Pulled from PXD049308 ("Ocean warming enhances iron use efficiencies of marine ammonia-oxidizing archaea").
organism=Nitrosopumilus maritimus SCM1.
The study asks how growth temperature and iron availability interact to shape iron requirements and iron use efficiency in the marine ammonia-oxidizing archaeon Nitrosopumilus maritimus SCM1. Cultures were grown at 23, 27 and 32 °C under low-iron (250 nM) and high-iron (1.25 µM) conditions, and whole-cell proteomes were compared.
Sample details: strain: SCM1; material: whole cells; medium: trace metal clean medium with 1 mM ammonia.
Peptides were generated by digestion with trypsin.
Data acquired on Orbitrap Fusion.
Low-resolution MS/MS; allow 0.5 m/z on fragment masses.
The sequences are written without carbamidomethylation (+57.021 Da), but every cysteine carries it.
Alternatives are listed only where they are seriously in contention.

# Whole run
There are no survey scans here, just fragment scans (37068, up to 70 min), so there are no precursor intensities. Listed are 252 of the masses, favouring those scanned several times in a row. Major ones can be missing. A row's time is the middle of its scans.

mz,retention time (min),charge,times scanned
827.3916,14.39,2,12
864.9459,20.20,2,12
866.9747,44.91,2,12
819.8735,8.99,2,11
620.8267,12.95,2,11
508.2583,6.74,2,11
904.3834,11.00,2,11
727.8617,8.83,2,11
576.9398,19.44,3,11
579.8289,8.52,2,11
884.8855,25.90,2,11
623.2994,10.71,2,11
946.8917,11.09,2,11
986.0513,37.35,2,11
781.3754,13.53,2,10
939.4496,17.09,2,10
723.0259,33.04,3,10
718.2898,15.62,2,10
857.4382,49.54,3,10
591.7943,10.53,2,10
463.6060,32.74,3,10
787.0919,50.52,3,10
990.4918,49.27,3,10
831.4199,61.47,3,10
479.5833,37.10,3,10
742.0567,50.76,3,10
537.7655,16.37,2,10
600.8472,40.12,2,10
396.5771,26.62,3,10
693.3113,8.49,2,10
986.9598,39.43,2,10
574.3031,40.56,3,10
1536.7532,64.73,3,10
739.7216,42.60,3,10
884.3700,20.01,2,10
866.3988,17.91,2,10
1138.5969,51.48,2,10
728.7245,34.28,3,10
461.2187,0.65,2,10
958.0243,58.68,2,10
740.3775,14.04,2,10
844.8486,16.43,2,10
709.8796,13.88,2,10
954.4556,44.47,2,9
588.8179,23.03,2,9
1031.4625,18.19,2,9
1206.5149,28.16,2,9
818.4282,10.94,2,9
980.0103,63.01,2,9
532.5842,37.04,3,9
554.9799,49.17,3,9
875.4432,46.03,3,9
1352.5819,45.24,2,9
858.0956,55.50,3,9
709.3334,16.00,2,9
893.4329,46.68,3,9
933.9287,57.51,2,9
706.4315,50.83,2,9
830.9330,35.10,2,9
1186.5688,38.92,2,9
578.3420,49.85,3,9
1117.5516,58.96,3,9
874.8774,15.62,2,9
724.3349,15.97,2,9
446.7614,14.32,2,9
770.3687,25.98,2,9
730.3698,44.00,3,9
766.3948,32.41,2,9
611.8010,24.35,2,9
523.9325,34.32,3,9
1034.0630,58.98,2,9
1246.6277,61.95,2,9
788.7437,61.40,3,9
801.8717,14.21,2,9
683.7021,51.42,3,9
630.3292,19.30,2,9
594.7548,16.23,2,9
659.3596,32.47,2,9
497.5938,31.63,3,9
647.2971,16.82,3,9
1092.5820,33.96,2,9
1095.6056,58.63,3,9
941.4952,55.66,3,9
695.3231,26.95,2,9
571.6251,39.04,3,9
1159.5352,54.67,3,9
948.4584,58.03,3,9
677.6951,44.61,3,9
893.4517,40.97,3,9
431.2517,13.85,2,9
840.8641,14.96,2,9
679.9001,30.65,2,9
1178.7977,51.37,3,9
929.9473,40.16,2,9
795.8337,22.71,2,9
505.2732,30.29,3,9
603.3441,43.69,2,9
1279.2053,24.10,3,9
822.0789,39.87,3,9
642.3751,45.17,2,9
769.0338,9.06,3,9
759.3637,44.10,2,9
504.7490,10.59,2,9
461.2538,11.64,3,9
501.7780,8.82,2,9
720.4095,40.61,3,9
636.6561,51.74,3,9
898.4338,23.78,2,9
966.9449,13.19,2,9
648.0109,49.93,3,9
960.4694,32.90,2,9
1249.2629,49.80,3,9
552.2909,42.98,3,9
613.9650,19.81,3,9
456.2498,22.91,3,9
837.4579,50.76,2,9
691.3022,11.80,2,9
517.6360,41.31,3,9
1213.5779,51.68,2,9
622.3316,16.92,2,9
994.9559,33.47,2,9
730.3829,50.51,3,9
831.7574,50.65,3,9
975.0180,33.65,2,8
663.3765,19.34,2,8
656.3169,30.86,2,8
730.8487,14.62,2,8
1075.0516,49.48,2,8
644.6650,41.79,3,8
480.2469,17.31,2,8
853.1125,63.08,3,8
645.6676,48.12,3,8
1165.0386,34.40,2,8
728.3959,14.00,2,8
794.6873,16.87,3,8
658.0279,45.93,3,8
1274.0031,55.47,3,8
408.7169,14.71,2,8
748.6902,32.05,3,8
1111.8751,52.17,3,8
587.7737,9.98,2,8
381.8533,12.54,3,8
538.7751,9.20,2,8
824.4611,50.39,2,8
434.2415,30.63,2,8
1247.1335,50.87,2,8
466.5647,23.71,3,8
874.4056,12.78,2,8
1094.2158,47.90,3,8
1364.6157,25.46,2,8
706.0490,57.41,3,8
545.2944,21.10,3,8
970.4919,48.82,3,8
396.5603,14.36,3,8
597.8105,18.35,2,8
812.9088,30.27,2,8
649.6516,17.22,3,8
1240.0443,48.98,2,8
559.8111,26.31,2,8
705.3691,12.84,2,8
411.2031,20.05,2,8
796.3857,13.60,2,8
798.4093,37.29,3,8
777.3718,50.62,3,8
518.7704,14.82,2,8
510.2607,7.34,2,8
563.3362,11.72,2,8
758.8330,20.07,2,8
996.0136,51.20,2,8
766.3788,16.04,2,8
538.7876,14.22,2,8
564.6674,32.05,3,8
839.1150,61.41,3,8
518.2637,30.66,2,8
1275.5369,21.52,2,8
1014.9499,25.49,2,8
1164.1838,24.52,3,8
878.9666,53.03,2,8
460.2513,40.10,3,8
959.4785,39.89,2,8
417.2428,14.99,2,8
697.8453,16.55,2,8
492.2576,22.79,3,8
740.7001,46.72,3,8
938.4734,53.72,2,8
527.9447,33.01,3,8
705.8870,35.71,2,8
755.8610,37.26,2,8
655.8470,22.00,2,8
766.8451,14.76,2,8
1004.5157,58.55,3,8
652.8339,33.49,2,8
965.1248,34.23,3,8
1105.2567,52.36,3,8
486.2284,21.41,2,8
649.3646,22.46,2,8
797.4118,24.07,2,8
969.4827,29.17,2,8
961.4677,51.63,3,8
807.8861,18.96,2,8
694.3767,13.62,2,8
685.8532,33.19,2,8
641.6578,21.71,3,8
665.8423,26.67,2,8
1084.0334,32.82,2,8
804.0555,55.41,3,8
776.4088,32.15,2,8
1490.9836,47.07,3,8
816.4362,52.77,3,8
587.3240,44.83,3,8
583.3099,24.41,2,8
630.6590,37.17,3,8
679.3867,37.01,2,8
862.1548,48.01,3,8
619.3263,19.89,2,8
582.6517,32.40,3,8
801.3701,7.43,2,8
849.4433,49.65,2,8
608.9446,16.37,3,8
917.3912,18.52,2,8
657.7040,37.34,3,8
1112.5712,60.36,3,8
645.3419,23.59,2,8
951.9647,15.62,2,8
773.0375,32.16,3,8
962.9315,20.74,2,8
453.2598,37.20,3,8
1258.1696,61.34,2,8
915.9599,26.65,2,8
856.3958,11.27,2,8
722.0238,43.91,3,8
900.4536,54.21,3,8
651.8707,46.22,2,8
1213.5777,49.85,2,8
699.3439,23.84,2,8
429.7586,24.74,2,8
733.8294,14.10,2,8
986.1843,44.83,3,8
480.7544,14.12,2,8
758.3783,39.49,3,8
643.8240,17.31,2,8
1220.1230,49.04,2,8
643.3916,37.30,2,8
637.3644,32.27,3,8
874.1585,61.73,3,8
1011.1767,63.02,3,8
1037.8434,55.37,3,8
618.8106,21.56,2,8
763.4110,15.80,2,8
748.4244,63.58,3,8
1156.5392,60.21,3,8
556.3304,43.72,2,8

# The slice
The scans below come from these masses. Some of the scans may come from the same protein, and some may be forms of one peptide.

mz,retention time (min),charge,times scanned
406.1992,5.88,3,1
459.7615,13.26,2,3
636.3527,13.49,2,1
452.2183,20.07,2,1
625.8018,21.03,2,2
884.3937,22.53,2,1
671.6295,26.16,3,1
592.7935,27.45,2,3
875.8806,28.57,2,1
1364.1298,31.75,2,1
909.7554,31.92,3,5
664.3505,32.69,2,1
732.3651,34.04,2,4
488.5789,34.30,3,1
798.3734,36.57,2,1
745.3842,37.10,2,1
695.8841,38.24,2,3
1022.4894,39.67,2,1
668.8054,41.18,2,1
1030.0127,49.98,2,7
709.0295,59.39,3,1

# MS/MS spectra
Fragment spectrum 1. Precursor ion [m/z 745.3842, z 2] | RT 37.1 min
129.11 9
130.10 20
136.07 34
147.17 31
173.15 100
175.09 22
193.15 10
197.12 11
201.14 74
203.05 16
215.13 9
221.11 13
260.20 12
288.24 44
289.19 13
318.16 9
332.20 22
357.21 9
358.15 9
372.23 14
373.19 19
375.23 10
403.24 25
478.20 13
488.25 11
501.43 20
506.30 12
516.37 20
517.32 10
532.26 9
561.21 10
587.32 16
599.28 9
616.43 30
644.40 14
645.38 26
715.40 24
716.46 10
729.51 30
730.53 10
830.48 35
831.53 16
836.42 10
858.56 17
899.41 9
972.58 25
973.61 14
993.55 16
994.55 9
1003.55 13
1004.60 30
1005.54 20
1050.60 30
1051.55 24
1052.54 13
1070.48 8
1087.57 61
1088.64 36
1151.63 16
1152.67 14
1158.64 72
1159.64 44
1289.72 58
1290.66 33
Putative peptide: SIMADNEIDQLIK (99%)
Source protein: precorrin-2 dehydrogenase (Nmar_0511, A9A1Z4)
Ions assigned:
- 129.11: y1-H2O
- 130.10: y1-NH3
- 147.17: y1
- 173.15: a2
- 201.14: b2
- 260.20: y2
- 332.20: b3
- 373.19: y3
- 375.23: a4
- 403.24: b4
- 501.43: y4
- 616.43: y5
- 645.38: y11++
- 729.51: y6
- 730.53: y6 iso1
- 858.56: y7
- 972.58: y8
- 973.61: y8 iso1
- 1087.57: y9
- 1088.64: y9 iso1
- 1158.64: y10
- 1159.64: y10 iso1
- 1289.72: y11
- 1290.66: y11 iso1

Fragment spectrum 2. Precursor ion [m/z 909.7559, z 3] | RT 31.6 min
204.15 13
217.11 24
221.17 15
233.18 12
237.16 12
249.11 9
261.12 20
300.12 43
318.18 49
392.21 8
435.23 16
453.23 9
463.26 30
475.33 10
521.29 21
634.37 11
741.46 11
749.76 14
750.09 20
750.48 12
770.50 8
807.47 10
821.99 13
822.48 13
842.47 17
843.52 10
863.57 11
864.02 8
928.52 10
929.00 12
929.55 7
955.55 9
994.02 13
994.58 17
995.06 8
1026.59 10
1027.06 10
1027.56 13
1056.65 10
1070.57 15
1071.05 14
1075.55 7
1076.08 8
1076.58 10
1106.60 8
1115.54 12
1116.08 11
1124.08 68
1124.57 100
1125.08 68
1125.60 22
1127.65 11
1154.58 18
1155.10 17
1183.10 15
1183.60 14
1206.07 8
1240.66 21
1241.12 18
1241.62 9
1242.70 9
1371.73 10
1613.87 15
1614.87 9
Putative peptide: TDTYPYMEINQEDATITHEATVGK (99%)
Source protein: FeS assembly protein SufB (Nmar_0495, A9A1A5)
Ions assigned:
- 204.15: y2
- 217.11: b2
- 300.12: b3-H2O
- 318.18: b3
- 453.23: a4
- 463.26: b4-H2O
- 475.33: y5
- 741.46: y7 or b6
- 750.48: y14++
- 807.47: y15++
- 842.47: y8
- 843.52: y8 iso1
- 864.02: y16++
- 928.52: y17++
- 955.55: y9
- 994.02: y18++ or b17++
- 1056.65: y10
- 1075.55: y19++
- 1124.08: y20++
- 1127.65: y11
- 1242.70: y12
- 1371.73: y13
- 1613.87: y15
- 1614.87: y15 iso1

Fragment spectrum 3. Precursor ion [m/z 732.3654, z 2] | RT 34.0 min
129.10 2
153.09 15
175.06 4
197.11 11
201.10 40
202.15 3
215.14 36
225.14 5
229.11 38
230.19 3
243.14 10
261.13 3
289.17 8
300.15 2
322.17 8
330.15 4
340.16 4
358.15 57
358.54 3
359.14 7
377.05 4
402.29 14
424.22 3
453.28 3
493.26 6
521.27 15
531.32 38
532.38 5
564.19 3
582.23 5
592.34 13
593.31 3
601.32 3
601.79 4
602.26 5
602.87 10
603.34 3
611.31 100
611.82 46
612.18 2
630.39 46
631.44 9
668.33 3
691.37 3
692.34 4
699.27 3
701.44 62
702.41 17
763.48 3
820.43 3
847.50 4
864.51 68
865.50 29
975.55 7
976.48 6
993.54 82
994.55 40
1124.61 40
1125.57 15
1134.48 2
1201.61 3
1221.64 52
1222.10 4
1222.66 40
Putative peptide: ELPMEYAVELNR (99%)
Source protein: FeS assembly protein SufB (Nmar_0495, A9A1A5)
Ions assigned:
- 175.06: y1
- 215.14: a2
- 225.14: b2-H2O
- 243.14: b2
- 289.17: y2
- 322.17: b3-H2O
- 340.16: b3
- 402.29: y3
- 453.28: b4-H2O
- 531.32: y4
- 532.38: y4 iso1
- 582.23: b5-H2O
- 611.31: y10++
- 630.39: y5
- 631.44: y5 iso1
- 701.44: y6
- 702.41: y6 iso1
- 763.48: b6
- 847.50: y7-NH3
- 864.51: y7
- 865.50: y7 iso1
- 975.55: y8-H2O
- 993.54: y8
- 994.55: y8 iso1
- 1124.61: y9
- 1125.57: y9 iso1
- 1221.64: y10

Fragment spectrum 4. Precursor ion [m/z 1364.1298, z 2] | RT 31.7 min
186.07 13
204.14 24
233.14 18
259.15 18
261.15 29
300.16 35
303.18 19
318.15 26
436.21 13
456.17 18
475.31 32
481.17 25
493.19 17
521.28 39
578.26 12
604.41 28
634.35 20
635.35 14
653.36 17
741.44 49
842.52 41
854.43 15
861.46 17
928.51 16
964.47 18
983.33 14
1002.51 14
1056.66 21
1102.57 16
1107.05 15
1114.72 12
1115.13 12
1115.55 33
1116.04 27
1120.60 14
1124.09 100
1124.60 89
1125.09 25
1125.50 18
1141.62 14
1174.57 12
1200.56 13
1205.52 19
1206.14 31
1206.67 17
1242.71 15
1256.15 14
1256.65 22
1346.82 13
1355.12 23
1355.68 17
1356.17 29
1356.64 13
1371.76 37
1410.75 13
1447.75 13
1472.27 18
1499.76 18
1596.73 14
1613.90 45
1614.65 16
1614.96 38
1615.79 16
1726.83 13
The same neutral mass as scan 2, at another charge and at about the same time. The peaks in common include that scan's y5, y8, y10, y12, y13, y15, y17++ and y20++.
Putative peptide: TDTYPYMEINQEDATITHEATVGK (99%)
Source protein: FeS assembly protein SufB (Nmar_0495, A9A1A5)
Ions assigned:
- 204.14: y2
- 300.16: b3-H2O
- 303.18: y3
- 318.15: b3
- 475.31: y5
- 481.17: b4
- 578.26: b5
- 604.41: y6
- 741.44: y7
- 842.52: y8
- 854.43: b7-H2O
- 928.51: y17++
- 983.33: b8-H2O
- 1056.66: y10
- 1124.09: y20++
- 1200.56: a10
- 1205.52: y21++
- 1242.71: y12
- 1256.15: y22++
- 1355.12: prec-H2O++
- 1356.64: b11
- 1371.76: y13
- 1499.76: y14
- 1613.90: y15
- 1726.83: y16

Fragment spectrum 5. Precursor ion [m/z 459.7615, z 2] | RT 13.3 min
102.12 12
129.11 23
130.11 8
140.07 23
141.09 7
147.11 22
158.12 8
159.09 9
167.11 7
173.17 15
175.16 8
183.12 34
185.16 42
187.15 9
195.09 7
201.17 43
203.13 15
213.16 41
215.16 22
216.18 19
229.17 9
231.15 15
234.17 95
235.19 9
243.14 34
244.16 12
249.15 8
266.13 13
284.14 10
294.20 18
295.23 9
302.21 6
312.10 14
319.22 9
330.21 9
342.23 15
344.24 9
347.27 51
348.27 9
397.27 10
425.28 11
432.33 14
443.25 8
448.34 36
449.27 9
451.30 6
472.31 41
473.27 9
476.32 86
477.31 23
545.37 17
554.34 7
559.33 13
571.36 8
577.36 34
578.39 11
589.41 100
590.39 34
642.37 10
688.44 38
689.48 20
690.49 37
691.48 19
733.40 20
Putative peptide: ETVIEISK (99%)
Source protein: FeS assembly protein SufB (Nmar_0495, A9A1A5)
Ions assigned:
- 102.12: a1
- 129.11: y1-H2O
- 147.11: y1
- 203.13: a2
- 213.16: b2-H2O
- 231.15: b2
- 234.17: y2
- 302.21: a3
- 312.10: b3-H2O
- 330.21: b3
- 347.27: y3
- 425.28: b4-H2O
- 443.25: b4
- 476.32: y4
- 477.31: y4 iso1
- 554.34: b5-H2O
- 571.36: y5-H2O
- 589.41: y5
- 590.39: y5 iso1
- 688.44: y6
- 689.48: y6 iso1

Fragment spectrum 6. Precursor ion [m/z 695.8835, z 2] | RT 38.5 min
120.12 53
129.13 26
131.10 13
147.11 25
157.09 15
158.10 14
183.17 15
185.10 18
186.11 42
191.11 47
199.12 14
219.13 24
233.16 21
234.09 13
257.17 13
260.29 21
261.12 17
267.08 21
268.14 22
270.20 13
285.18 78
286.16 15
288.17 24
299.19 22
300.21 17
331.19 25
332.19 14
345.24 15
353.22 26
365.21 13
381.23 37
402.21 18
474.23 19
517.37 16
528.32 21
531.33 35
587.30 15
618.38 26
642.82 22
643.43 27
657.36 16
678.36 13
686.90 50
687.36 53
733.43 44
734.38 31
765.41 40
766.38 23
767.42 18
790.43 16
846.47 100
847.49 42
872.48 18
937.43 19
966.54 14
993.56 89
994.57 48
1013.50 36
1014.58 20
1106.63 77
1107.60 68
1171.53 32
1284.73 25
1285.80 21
Putative peptide: QGVLFLDTDAALK (99%)
Source protein: FeS assembly protein SufB (Nmar_0495, A9A1A5)
Ions assigned:
- 120.12: imm F
- 129.13: y1-H2O
- 147.11: y1
- 186.11: b2
- 257.17: a3
- 260.29: y2
- 267.08: b3-H2O
- 268.14: b3-NH3
- 285.18: b3
- 331.19: y3
- 381.23: b4-NH3
- 402.21: y4
- 517.37: y5 or a5
- 528.32: b5-NH3
- 618.38: y6
- 687.36: prec-H2O++
- 733.43: y7
- 846.47: y8
- 847.49: y8 iso1
- 993.56: y9
- 994.57: y9 iso1
- 1106.63: y10
- 1107.60: y10 iso1

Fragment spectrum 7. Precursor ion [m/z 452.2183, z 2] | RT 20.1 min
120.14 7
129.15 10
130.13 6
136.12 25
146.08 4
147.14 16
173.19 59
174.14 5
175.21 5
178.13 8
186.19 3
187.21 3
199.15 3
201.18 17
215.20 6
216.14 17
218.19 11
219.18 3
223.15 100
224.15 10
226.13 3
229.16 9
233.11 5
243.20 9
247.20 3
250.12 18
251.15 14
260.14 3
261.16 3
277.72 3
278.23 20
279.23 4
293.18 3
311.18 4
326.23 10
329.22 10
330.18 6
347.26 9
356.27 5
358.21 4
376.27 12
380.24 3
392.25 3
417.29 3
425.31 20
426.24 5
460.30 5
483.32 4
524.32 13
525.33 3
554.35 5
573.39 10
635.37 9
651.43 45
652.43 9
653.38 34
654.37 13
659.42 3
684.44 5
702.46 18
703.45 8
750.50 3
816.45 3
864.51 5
Putative peptide: SYEVFMK (99%)
Source protein: FeS assembly protein SufB (Nmar_0495, A9A1A5)
Ions assigned:
- 120.14: imm F
- 129.15: y1-H2O
- 136.12: imm Y
- 147.14: y1
- 223.15: a2
- 233.11: b2-H2O
- 251.15: b2
- 260.14: y2-H2O
- 278.23: y2
- 380.24: b3
- 425.31: y3
- 426.24: y3 iso1
- 524.32: y4
- 525.33: y4 iso1
- 635.37: y5-H2O
- 653.38: y5
- 654.37: y5 iso1
- 816.45: y6

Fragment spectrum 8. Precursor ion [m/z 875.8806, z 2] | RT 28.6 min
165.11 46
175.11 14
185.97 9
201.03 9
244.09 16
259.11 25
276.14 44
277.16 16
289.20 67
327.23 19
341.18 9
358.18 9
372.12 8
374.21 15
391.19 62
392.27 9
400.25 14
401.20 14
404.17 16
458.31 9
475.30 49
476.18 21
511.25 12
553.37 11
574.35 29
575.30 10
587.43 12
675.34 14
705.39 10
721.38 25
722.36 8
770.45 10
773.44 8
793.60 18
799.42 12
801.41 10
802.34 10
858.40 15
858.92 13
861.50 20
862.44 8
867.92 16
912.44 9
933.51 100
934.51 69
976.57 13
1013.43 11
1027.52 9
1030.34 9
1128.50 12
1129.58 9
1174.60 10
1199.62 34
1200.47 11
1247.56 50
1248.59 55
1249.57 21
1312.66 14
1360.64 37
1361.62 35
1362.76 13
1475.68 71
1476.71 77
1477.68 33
Putative peptide: [-17.0265]-QSNFNEINTISGENSN (60%)
Source protein: ABC-3 protein (Nmar_0330, A9A442), if the peptide is right
Ions assigned:
- 574.35: b5
- 575.30: b5 iso1
- 675.34: a6
- 799.42: b7-NH3
- 912.44: b8-H2O
- 1013.43: b9-H2O

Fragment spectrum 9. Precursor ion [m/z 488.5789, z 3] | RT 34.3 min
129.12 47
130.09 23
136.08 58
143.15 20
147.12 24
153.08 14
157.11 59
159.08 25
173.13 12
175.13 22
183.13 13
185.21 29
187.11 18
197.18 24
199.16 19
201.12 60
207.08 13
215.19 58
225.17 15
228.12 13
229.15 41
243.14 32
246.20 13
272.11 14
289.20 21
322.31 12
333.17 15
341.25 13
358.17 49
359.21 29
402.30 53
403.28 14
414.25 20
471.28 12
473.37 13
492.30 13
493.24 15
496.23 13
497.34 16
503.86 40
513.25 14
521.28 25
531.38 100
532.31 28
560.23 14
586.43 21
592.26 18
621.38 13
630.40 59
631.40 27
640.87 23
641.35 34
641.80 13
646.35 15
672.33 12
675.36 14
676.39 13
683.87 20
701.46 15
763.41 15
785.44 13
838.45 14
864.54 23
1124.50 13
Same neutral mass as scan 3, at another charge and at about the same time. The peaks in common include scan 3's y1, y2, y3, y4, y5, y6, y7 and y9.
Putative peptide: ELPMEYAVELNR (99%)
Source protein: FeS assembly protein SufB (Nmar_0495, A9A1A5)
Ions assigned:
- 136.08: imm Y
- 157.11: y1-H2O
- 175.13: y1
- 215.19: a2
- 225.17: b2-H2O
- 243.14: b2
- 289.20: y2
- 322.31: b3-H2O
- 402.30: y3
- 403.28: y3 iso1
- 471.28: b4
- 497.34: y8++
- 531.38: y4
- 532.31: y4 iso1
- 630.40: y5
- 631.40: y5 iso1
- 701.46: y6
- 763.41: b6
- 864.54: y7
- 1124.50: y9

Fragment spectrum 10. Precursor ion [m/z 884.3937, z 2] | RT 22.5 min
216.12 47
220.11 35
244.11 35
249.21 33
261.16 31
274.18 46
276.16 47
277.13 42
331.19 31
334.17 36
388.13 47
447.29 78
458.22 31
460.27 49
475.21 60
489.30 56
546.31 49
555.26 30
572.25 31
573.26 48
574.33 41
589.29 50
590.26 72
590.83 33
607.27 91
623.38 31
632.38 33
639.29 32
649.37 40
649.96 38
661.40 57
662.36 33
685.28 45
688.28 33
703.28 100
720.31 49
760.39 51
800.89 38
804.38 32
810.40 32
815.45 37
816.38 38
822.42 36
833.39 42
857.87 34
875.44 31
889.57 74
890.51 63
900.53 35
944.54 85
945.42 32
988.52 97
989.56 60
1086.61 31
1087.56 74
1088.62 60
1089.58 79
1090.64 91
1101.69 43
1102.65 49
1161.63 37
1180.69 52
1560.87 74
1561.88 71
Putative peptide: QSNFNEINTISGENSN (90%)
Source protein: ABC-3 protein (Nmar_0330, A9A442)
Ions assigned:
- 216.12: b2
- 220.11: y2
- 334.17: y3
- 573.26: b5-H2O
- 607.27: y6
- 703.28: b6-NH3 or y7-NH3
- 720.31: y7 or b6
- 815.45: b7-H2O
- 816.38: b7-NH3
- 833.39: b7
- 875.44: prec-H2O++
- 1161.63: b10

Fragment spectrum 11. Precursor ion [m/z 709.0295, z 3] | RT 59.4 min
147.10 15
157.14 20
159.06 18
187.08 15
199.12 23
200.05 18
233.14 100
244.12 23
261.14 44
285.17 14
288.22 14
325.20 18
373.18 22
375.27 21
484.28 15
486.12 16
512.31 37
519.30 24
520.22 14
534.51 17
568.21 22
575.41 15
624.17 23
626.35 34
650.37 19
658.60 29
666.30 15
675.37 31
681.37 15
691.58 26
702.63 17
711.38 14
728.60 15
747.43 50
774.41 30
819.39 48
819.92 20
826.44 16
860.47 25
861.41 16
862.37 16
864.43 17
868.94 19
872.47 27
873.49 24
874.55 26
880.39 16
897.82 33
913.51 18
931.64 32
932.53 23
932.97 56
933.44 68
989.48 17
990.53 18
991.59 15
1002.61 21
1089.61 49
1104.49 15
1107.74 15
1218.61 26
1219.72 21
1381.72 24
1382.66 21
Putative peptide: FLAGVGAQYESEVVYHSLR (99%)
Source protein: FeS assembly protein SufB (Nmar_0495, A9A1A5)
Ions assigned:
- 157.14: y1-H2O
- 233.14: a2
- 261.14: b2
- 288.22: y2
- 375.27: y3
- 512.31: y4
- 675.37: y5
- 691.58: y11++
- 774.41: y6
- 819.39: y14++
- 868.94: y15++
- 873.49: y7
- 897.82: y16++
- 933.44: y17++
- 989.48: y18++
- 1002.61: y8
- 1089.61: y9
- 1218.61: y10
- 1219.72: y10 iso1
- 1381.72: y11
- 1382.66: y11 iso1

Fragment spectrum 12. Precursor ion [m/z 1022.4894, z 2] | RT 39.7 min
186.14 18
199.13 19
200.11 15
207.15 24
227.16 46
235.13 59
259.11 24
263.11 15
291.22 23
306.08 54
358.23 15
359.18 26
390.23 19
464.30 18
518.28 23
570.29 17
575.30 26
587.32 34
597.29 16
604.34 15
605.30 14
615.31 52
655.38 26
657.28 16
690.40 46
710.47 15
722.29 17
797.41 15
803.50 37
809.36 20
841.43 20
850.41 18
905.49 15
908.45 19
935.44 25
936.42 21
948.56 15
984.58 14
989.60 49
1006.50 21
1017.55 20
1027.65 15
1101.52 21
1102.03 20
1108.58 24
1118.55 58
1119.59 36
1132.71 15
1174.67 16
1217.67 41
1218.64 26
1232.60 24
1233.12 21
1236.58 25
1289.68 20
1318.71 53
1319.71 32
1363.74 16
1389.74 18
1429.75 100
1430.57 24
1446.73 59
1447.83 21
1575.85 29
Putative peptide: AYAYEGATVEWIDGNIGSK (99%)
Source protein: FeS assembly protein SufB (Nmar_0495, A9A1A5)
Ions assigned:
- 207.15: a2
- 235.13: b2
- 291.22: y3
- 306.08: b3
- 518.28: y5
- 570.29: a5
- 575.30: y6
- 655.38: b6
- 690.40: y7
- 803.50: y8
- 809.36: b8-H2O
- 905.49: y17++
- 908.45: b9-H2O
- 989.60: y9
- 1101.52: y10-NH3
- 1118.55: y10
- 1119.59: y10 iso1
- 1217.67: y11
- 1218.64: y11 iso1
- 1318.71: y12
- 1319.71: y12 iso1
- 1389.74: y13
- 1429.75: y14-NH3
- 1430.57: y14-NH3 iso1
- 1446.73: y14
- 1447.83: y14 iso1
- 1575.85: y15

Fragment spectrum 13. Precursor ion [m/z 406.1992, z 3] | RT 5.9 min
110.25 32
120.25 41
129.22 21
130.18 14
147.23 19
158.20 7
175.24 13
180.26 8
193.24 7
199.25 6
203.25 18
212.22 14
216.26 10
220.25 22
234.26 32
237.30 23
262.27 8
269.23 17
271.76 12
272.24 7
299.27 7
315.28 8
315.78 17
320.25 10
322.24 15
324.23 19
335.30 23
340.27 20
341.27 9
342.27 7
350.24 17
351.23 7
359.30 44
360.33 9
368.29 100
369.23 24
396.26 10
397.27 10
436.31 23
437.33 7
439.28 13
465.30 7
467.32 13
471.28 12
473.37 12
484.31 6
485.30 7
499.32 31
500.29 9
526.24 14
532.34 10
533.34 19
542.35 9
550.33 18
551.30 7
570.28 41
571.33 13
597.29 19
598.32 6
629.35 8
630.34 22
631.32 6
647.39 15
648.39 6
Putative peptide: MVHMAPNTTSK (99%)
Source protein: FeS assembly protein SufB (Nmar_0495, A9A1A5)
Ions assigned:
- 110.25: imm H
- 129.22: y1-H2O
- 147.23: y1
- 203.25: a2
- 216.26: y2-H2O
- 234.26: y2
- 315.28: y6-H2O++
- 324.23: y6++
- 335.30: y3
- 340.27: a3
- 350.24: b3-H2O
- 368.29: b3
- 369.23: b3 iso1
- 436.31: y4
- 437.33: y4 iso1
- 471.28: a4
- 499.32: b4
- 500.29: b4 iso1
- 550.33: y5
- 551.30: y5 iso1
- 570.28: b5
- 571.33: b5 iso1
- 647.39: y6
- 648.39: y6 iso1

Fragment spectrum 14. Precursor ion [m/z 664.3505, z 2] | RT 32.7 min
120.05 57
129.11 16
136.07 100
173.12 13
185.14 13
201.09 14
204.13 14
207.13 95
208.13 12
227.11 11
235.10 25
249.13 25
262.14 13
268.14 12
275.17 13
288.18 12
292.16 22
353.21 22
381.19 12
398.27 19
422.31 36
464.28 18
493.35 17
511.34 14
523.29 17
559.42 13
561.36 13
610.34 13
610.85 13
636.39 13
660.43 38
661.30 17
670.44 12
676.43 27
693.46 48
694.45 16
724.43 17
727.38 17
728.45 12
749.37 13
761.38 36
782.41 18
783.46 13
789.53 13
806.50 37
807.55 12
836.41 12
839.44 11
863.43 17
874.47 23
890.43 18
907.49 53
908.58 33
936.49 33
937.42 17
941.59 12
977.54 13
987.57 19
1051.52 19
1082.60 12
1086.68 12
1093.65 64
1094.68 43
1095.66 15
Putative peptide: AYGETLSIAFAGK (99%)
Source protein: FeS assembly protein SufB (Nmar_0495, A9A1A5)
Ions assigned:
- 120.05: imm F
- 129.11: y1-H2O
- 136.07: imm Y
- 204.13: y2
- 207.13: a2
- 235.10: b2
- 275.17: y3
- 292.16: b3
- 422.31: y4
- 493.35: y5
- 676.43: y7-NH3
- 693.46: y7
- 694.45: y7 iso1
- 806.50: y8
- 807.55: y8 iso1
- 907.49: y9
- 908.58: y9 iso1
- 1093.65: y11
- 1094.68: y11 iso1

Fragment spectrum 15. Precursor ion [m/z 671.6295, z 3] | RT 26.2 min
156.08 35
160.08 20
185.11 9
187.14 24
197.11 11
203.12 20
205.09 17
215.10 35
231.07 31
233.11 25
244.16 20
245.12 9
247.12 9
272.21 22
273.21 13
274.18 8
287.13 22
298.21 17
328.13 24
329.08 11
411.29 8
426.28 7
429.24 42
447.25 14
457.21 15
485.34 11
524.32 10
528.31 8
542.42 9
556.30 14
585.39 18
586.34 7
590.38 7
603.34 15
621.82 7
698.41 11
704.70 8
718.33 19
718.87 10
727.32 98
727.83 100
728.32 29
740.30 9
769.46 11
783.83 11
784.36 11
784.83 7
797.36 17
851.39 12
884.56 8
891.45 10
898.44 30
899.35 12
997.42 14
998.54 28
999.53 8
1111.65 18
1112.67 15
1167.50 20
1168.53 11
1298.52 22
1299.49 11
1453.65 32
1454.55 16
Putative peptide: unidentified

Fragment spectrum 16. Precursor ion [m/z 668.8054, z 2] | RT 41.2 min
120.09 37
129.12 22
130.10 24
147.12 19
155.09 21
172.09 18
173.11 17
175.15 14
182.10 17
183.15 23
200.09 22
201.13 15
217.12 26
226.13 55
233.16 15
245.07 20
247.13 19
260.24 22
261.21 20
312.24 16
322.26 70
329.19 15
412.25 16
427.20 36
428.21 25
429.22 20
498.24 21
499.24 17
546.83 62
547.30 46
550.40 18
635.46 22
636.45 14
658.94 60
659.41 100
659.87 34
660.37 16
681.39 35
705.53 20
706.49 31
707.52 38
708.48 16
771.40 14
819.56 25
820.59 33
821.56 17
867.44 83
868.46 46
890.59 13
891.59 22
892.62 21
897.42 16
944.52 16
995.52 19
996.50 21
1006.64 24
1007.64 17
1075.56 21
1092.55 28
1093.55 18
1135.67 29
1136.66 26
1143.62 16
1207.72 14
Putative peptide: DEPQWMLDFR (99%)
Source protein: FeS assembly protein SufB (Nmar_0495, A9A1A5)
Ions assigned:
- 120.09: imm F
- 175.15: y1
- 217.12: a2
- 245.07: b2
- 322.26: y2
- 498.24: y7++
- 546.83: y8++
- 550.40: y4
- 659.41: prec-H2O++
- 681.39: y5
- 867.44: y6
- 868.46: y6 iso1
- 995.52: y7
- 1075.56: y8-NH3
- 1092.55: y8
- 1093.55: y8 iso1

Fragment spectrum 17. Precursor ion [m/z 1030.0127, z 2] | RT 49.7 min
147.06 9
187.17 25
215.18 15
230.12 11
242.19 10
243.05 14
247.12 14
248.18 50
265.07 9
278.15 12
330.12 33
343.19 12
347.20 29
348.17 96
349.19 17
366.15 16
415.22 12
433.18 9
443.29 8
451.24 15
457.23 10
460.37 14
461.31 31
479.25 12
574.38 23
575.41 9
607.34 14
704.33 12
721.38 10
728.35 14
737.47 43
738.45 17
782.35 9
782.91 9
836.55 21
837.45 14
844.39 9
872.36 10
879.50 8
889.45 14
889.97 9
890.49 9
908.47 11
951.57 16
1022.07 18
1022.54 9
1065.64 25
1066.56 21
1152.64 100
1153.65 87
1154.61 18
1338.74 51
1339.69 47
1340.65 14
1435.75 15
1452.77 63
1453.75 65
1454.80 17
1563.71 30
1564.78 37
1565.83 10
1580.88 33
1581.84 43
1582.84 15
Putative peptide: YTTIQNWSNDVYNLVTK (99%)
Source protein: FeS assembly protein SufB (Nmar_0495, A9A1A5)
Ions assigned:
- 147.06: y1
- 230.12: y2-H2O
- 247.12: b2-H2O
- 248.18: y2
- 265.07: b2
- 347.20: y3
- 348.17: b3-H2O
- 366.15: b3
- 443.29: y4-NH3
- 451.24: a4
- 460.37: y4
- 461.31: b4-H2O
- 479.25: b4
- 574.38: y5
- 575.41: y5 iso1
- 607.34: b5
- 704.33: b6-NH3
- 721.38: b6
- 737.47: y6
- 738.45: y6 iso1
- 836.55: y7
- 837.45: y7 iso1
- 879.50: a7
- 889.45: b7-H2O
- 951.57: y8
- 1065.64: y9
- 1152.64: y10
- 1153.65: y10 iso1
- 1338.74: y11
- 1339.69: y11 iso1
- 1435.75: y12-NH3
- 1452.77: y12
- 1453.75: y12 iso1
- 1580.88: y13
- 1581.84: b13-H2O
- 1582.84: b13-H2O iso1

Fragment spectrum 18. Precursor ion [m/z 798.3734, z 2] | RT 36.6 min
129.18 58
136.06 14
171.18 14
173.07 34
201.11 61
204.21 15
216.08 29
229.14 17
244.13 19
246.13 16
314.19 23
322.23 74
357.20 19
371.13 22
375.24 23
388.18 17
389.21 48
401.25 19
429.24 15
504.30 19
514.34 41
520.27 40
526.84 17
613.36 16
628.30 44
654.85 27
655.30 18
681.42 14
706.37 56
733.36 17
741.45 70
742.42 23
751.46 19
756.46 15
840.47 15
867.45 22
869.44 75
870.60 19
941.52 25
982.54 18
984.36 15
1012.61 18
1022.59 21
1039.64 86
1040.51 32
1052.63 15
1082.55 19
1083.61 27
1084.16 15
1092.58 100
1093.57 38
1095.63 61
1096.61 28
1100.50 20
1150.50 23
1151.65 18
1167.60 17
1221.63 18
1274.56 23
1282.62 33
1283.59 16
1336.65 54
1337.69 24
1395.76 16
Relative to scan 16, this peptide measures about 259.14 Da heavier. Shared peaks include scan 16's y2, y5, y6 and y8. Shifted by that mass: scan 16's b2 to 504.30 (b4 here).
Putative peptide: MKDEPQWMLDFR (99%)
Source protein: FeS assembly protein SufB (Nmar_0495, A9A1A5)
Ions assigned:
- 322.23: y2
- 357.20: b3-H2O
- 375.24: b3
- 504.30: b4
- 681.42: y5
- 867.45: y6
- 1092.58: y8
- 1093.57: y8 iso1
- 1221.63: y9
- 1274.56: b10
- 1336.65: y10
- 1337.69: y10 iso1

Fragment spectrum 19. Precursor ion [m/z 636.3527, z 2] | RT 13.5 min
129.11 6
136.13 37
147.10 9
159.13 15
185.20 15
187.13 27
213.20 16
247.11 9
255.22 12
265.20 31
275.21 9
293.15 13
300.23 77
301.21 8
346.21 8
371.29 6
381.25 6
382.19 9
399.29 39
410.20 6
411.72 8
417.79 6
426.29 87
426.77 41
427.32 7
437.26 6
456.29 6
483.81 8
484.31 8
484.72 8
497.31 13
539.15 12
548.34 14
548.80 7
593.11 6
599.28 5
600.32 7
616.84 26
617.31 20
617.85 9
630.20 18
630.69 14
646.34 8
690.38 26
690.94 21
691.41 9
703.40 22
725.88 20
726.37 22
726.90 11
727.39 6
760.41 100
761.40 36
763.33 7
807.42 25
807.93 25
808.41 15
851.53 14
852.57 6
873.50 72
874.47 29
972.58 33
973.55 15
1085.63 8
Putative peptide: SVIVIGGGNEAQK (99%)
Source protein: precorrin-2 dehydrogenase (Nmar_0511, A9A1Z4)
Ions assigned:
- 129.11: y1-H2O
- 147.10: y1
- 159.13: a2
- 187.13: b2
- 275.21: y2
- 300.23: b3
- 346.21: y3
- 371.29: a4
- 381.25: b4-H2O
- 399.29: b4
- 437.26: y9++
- 484.31: a5
- 593.11: y12++
- 646.34: y6
- 703.40: y7
- 760.41: y8
- 761.40: y8 iso1
- 873.50: y9
- 874.47: y9 iso1
- 972.58: y10
- 973.55: y10 iso1
- 1085.63: y11

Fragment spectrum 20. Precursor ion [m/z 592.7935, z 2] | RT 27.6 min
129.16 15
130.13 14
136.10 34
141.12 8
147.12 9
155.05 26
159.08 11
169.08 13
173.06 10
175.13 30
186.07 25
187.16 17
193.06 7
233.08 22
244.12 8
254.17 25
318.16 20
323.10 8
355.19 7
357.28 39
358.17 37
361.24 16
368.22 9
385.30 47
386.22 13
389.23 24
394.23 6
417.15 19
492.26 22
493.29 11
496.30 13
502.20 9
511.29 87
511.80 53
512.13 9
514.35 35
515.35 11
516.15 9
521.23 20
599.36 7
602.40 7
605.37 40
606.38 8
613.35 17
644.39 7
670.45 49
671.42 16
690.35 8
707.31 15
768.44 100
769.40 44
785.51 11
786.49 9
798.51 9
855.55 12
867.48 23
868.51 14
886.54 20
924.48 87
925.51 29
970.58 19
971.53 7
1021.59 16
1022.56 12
Putative peptide: YPGVYLMGER (99%)
Source protein: FeS assembly protein SufB (Nmar_0495, A9A1A5)
Ions assigned:
- 175.13: y1
- 233.08: a2
- 318.16: b3
- 361.24: y3
- 389.23: a4
- 417.15: b4
- 492.26: y4
- 511.29: y9++
- 605.37: y5
- 606.38: y5 iso1
- 768.44: y6
- 769.40: y6 iso1
- 867.48: y7
- 868.51: y7 iso1
- 924.48: y8
- 925.51: y8 iso1
- 1021.59: y9
- 1022.56: y9 iso1

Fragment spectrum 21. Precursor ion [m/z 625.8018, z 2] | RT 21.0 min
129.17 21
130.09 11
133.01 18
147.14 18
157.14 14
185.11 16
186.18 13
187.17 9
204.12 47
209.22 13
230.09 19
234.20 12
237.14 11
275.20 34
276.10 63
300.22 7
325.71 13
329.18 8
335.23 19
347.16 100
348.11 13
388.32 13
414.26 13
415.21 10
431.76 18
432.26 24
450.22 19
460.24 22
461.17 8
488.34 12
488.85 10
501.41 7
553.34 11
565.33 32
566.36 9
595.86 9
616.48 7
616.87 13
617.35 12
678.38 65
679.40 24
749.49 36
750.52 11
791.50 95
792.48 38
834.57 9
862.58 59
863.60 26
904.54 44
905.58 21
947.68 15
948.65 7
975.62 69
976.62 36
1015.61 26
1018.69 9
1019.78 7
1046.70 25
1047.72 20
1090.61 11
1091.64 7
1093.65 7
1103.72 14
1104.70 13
Putative peptide: CDALLLDDTSK (99%)
Source protein: FeS assembly protein SufB (Nmar_0495, A9A1A5)
Ions assigned:
- 129.17: y1-H2O
- 133.01: a1
- 147.14: y1
- 234.20: y2
- 276.10: b2
- 329.18: b3-H2O
- 335.23: y3
- 347.16: b3
- 432.26: a4 or y4-H2O
- 450.22: y4
- 460.24: b4
- 461.17: b4 iso1
- 488.34: y9++
- 565.33: y5
- 566.36: y5 iso1
- 616.87: prec-H2O++
- 678.38: y6
- 679.40: y6 iso1
- 791.50: y7
- 792.48: y7 iso1
- 904.54: y8
- 905.58: y8 iso1
- 975.62: y9
- 976.62: y9 iso1
- 1090.61: y10
- 1091.64: y10 iso1

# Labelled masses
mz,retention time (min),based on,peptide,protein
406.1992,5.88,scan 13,MVHMAPNTTSK,FeS assembly protein SufB (A9A1A5)
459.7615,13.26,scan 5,ETVIEISK,FeS assembly protein SufB (A9A1A5)
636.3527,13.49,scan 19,SVIVIGGGNEAQK,precorrin-2 dehydrogenase (A9A1Z4)
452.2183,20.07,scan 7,SYEVFMK,FeS assembly protein SufB (A9A1A5)
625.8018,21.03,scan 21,CDALLLDDTSK,FeS assembly protein SufB (A9A1A5)
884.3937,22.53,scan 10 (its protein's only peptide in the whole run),QSNFNEINTISGENSN,ABC-3 protein (A9A442) (rests on one peptide)
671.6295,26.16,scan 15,unknown,-
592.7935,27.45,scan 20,YPGVYLMGER,FeS assembly protein SufB (A9A1A5)
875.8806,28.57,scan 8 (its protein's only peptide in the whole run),[-17.0265]-QSNFNEINTISGENSN (uncertain),"ABC-3 protein (A9A442), if the peptide is right (rests on one peptide)"
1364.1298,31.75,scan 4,TDTYPYMEINQEDATITHEATVGK,FeS assembly protein SufB (A9A1A5)
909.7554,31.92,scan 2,TDTYPYMEINQEDATITHEATVGK,FeS assembly protein SufB (A9A1A5)
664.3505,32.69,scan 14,AYGETLSIAFAGK,FeS assembly protein SufB (A9A1A5)
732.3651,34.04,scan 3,ELPMEYAVELNR,FeS assembly protein SufB (A9A1A5)
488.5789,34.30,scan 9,ELPMEYAVELNR,FeS assembly protein SufB (A9A1A5)
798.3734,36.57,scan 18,MKDEPQWMLDFR,FeS assembly protein SufB (A9A1A5)
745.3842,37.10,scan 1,SIMADNEIDQLIK,precorrin-2 dehydrogenase (A9A1Z4)
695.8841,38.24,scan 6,QGVLFLDTDAALK,FeS assembly protein SufB (A9A1A5)
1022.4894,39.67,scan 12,AYAYEGATVEWIDGNIGSK,FeS assembly protein SufB (A9A1A5)
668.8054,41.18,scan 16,DEPQWMLDFR,FeS assembly protein SufB (A9A1A5)
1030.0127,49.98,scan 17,YTTIQNWSNDVYNLVTK,FeS assembly protein SufB (A9A1A5)
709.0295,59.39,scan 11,FLAGVGAQYESEVVYHSLR,FeS assembly protein SufB (A9A1A5)

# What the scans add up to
- Scans 1 and 19: 2 peptides of precorrin-2 dehydrogenase (Nmar_0511, A9A1Z4). These scans cover residues 11-23 and 186-198 of its 217 residues.
- Scans 2, 3, 4, 5, 6, 7, 9, 11, 12, 13, 14, 16, 17, 18, 20 and 21: 14 peptides of FeS assembly protein SufB (Nmar_0495, A9A1A5). These scans cover residues 33-52, 55-61, 116-134, 140-152, 259-275, 277-295, 300-322, 332-342, 376-410 and 444-455 of its 466 residues.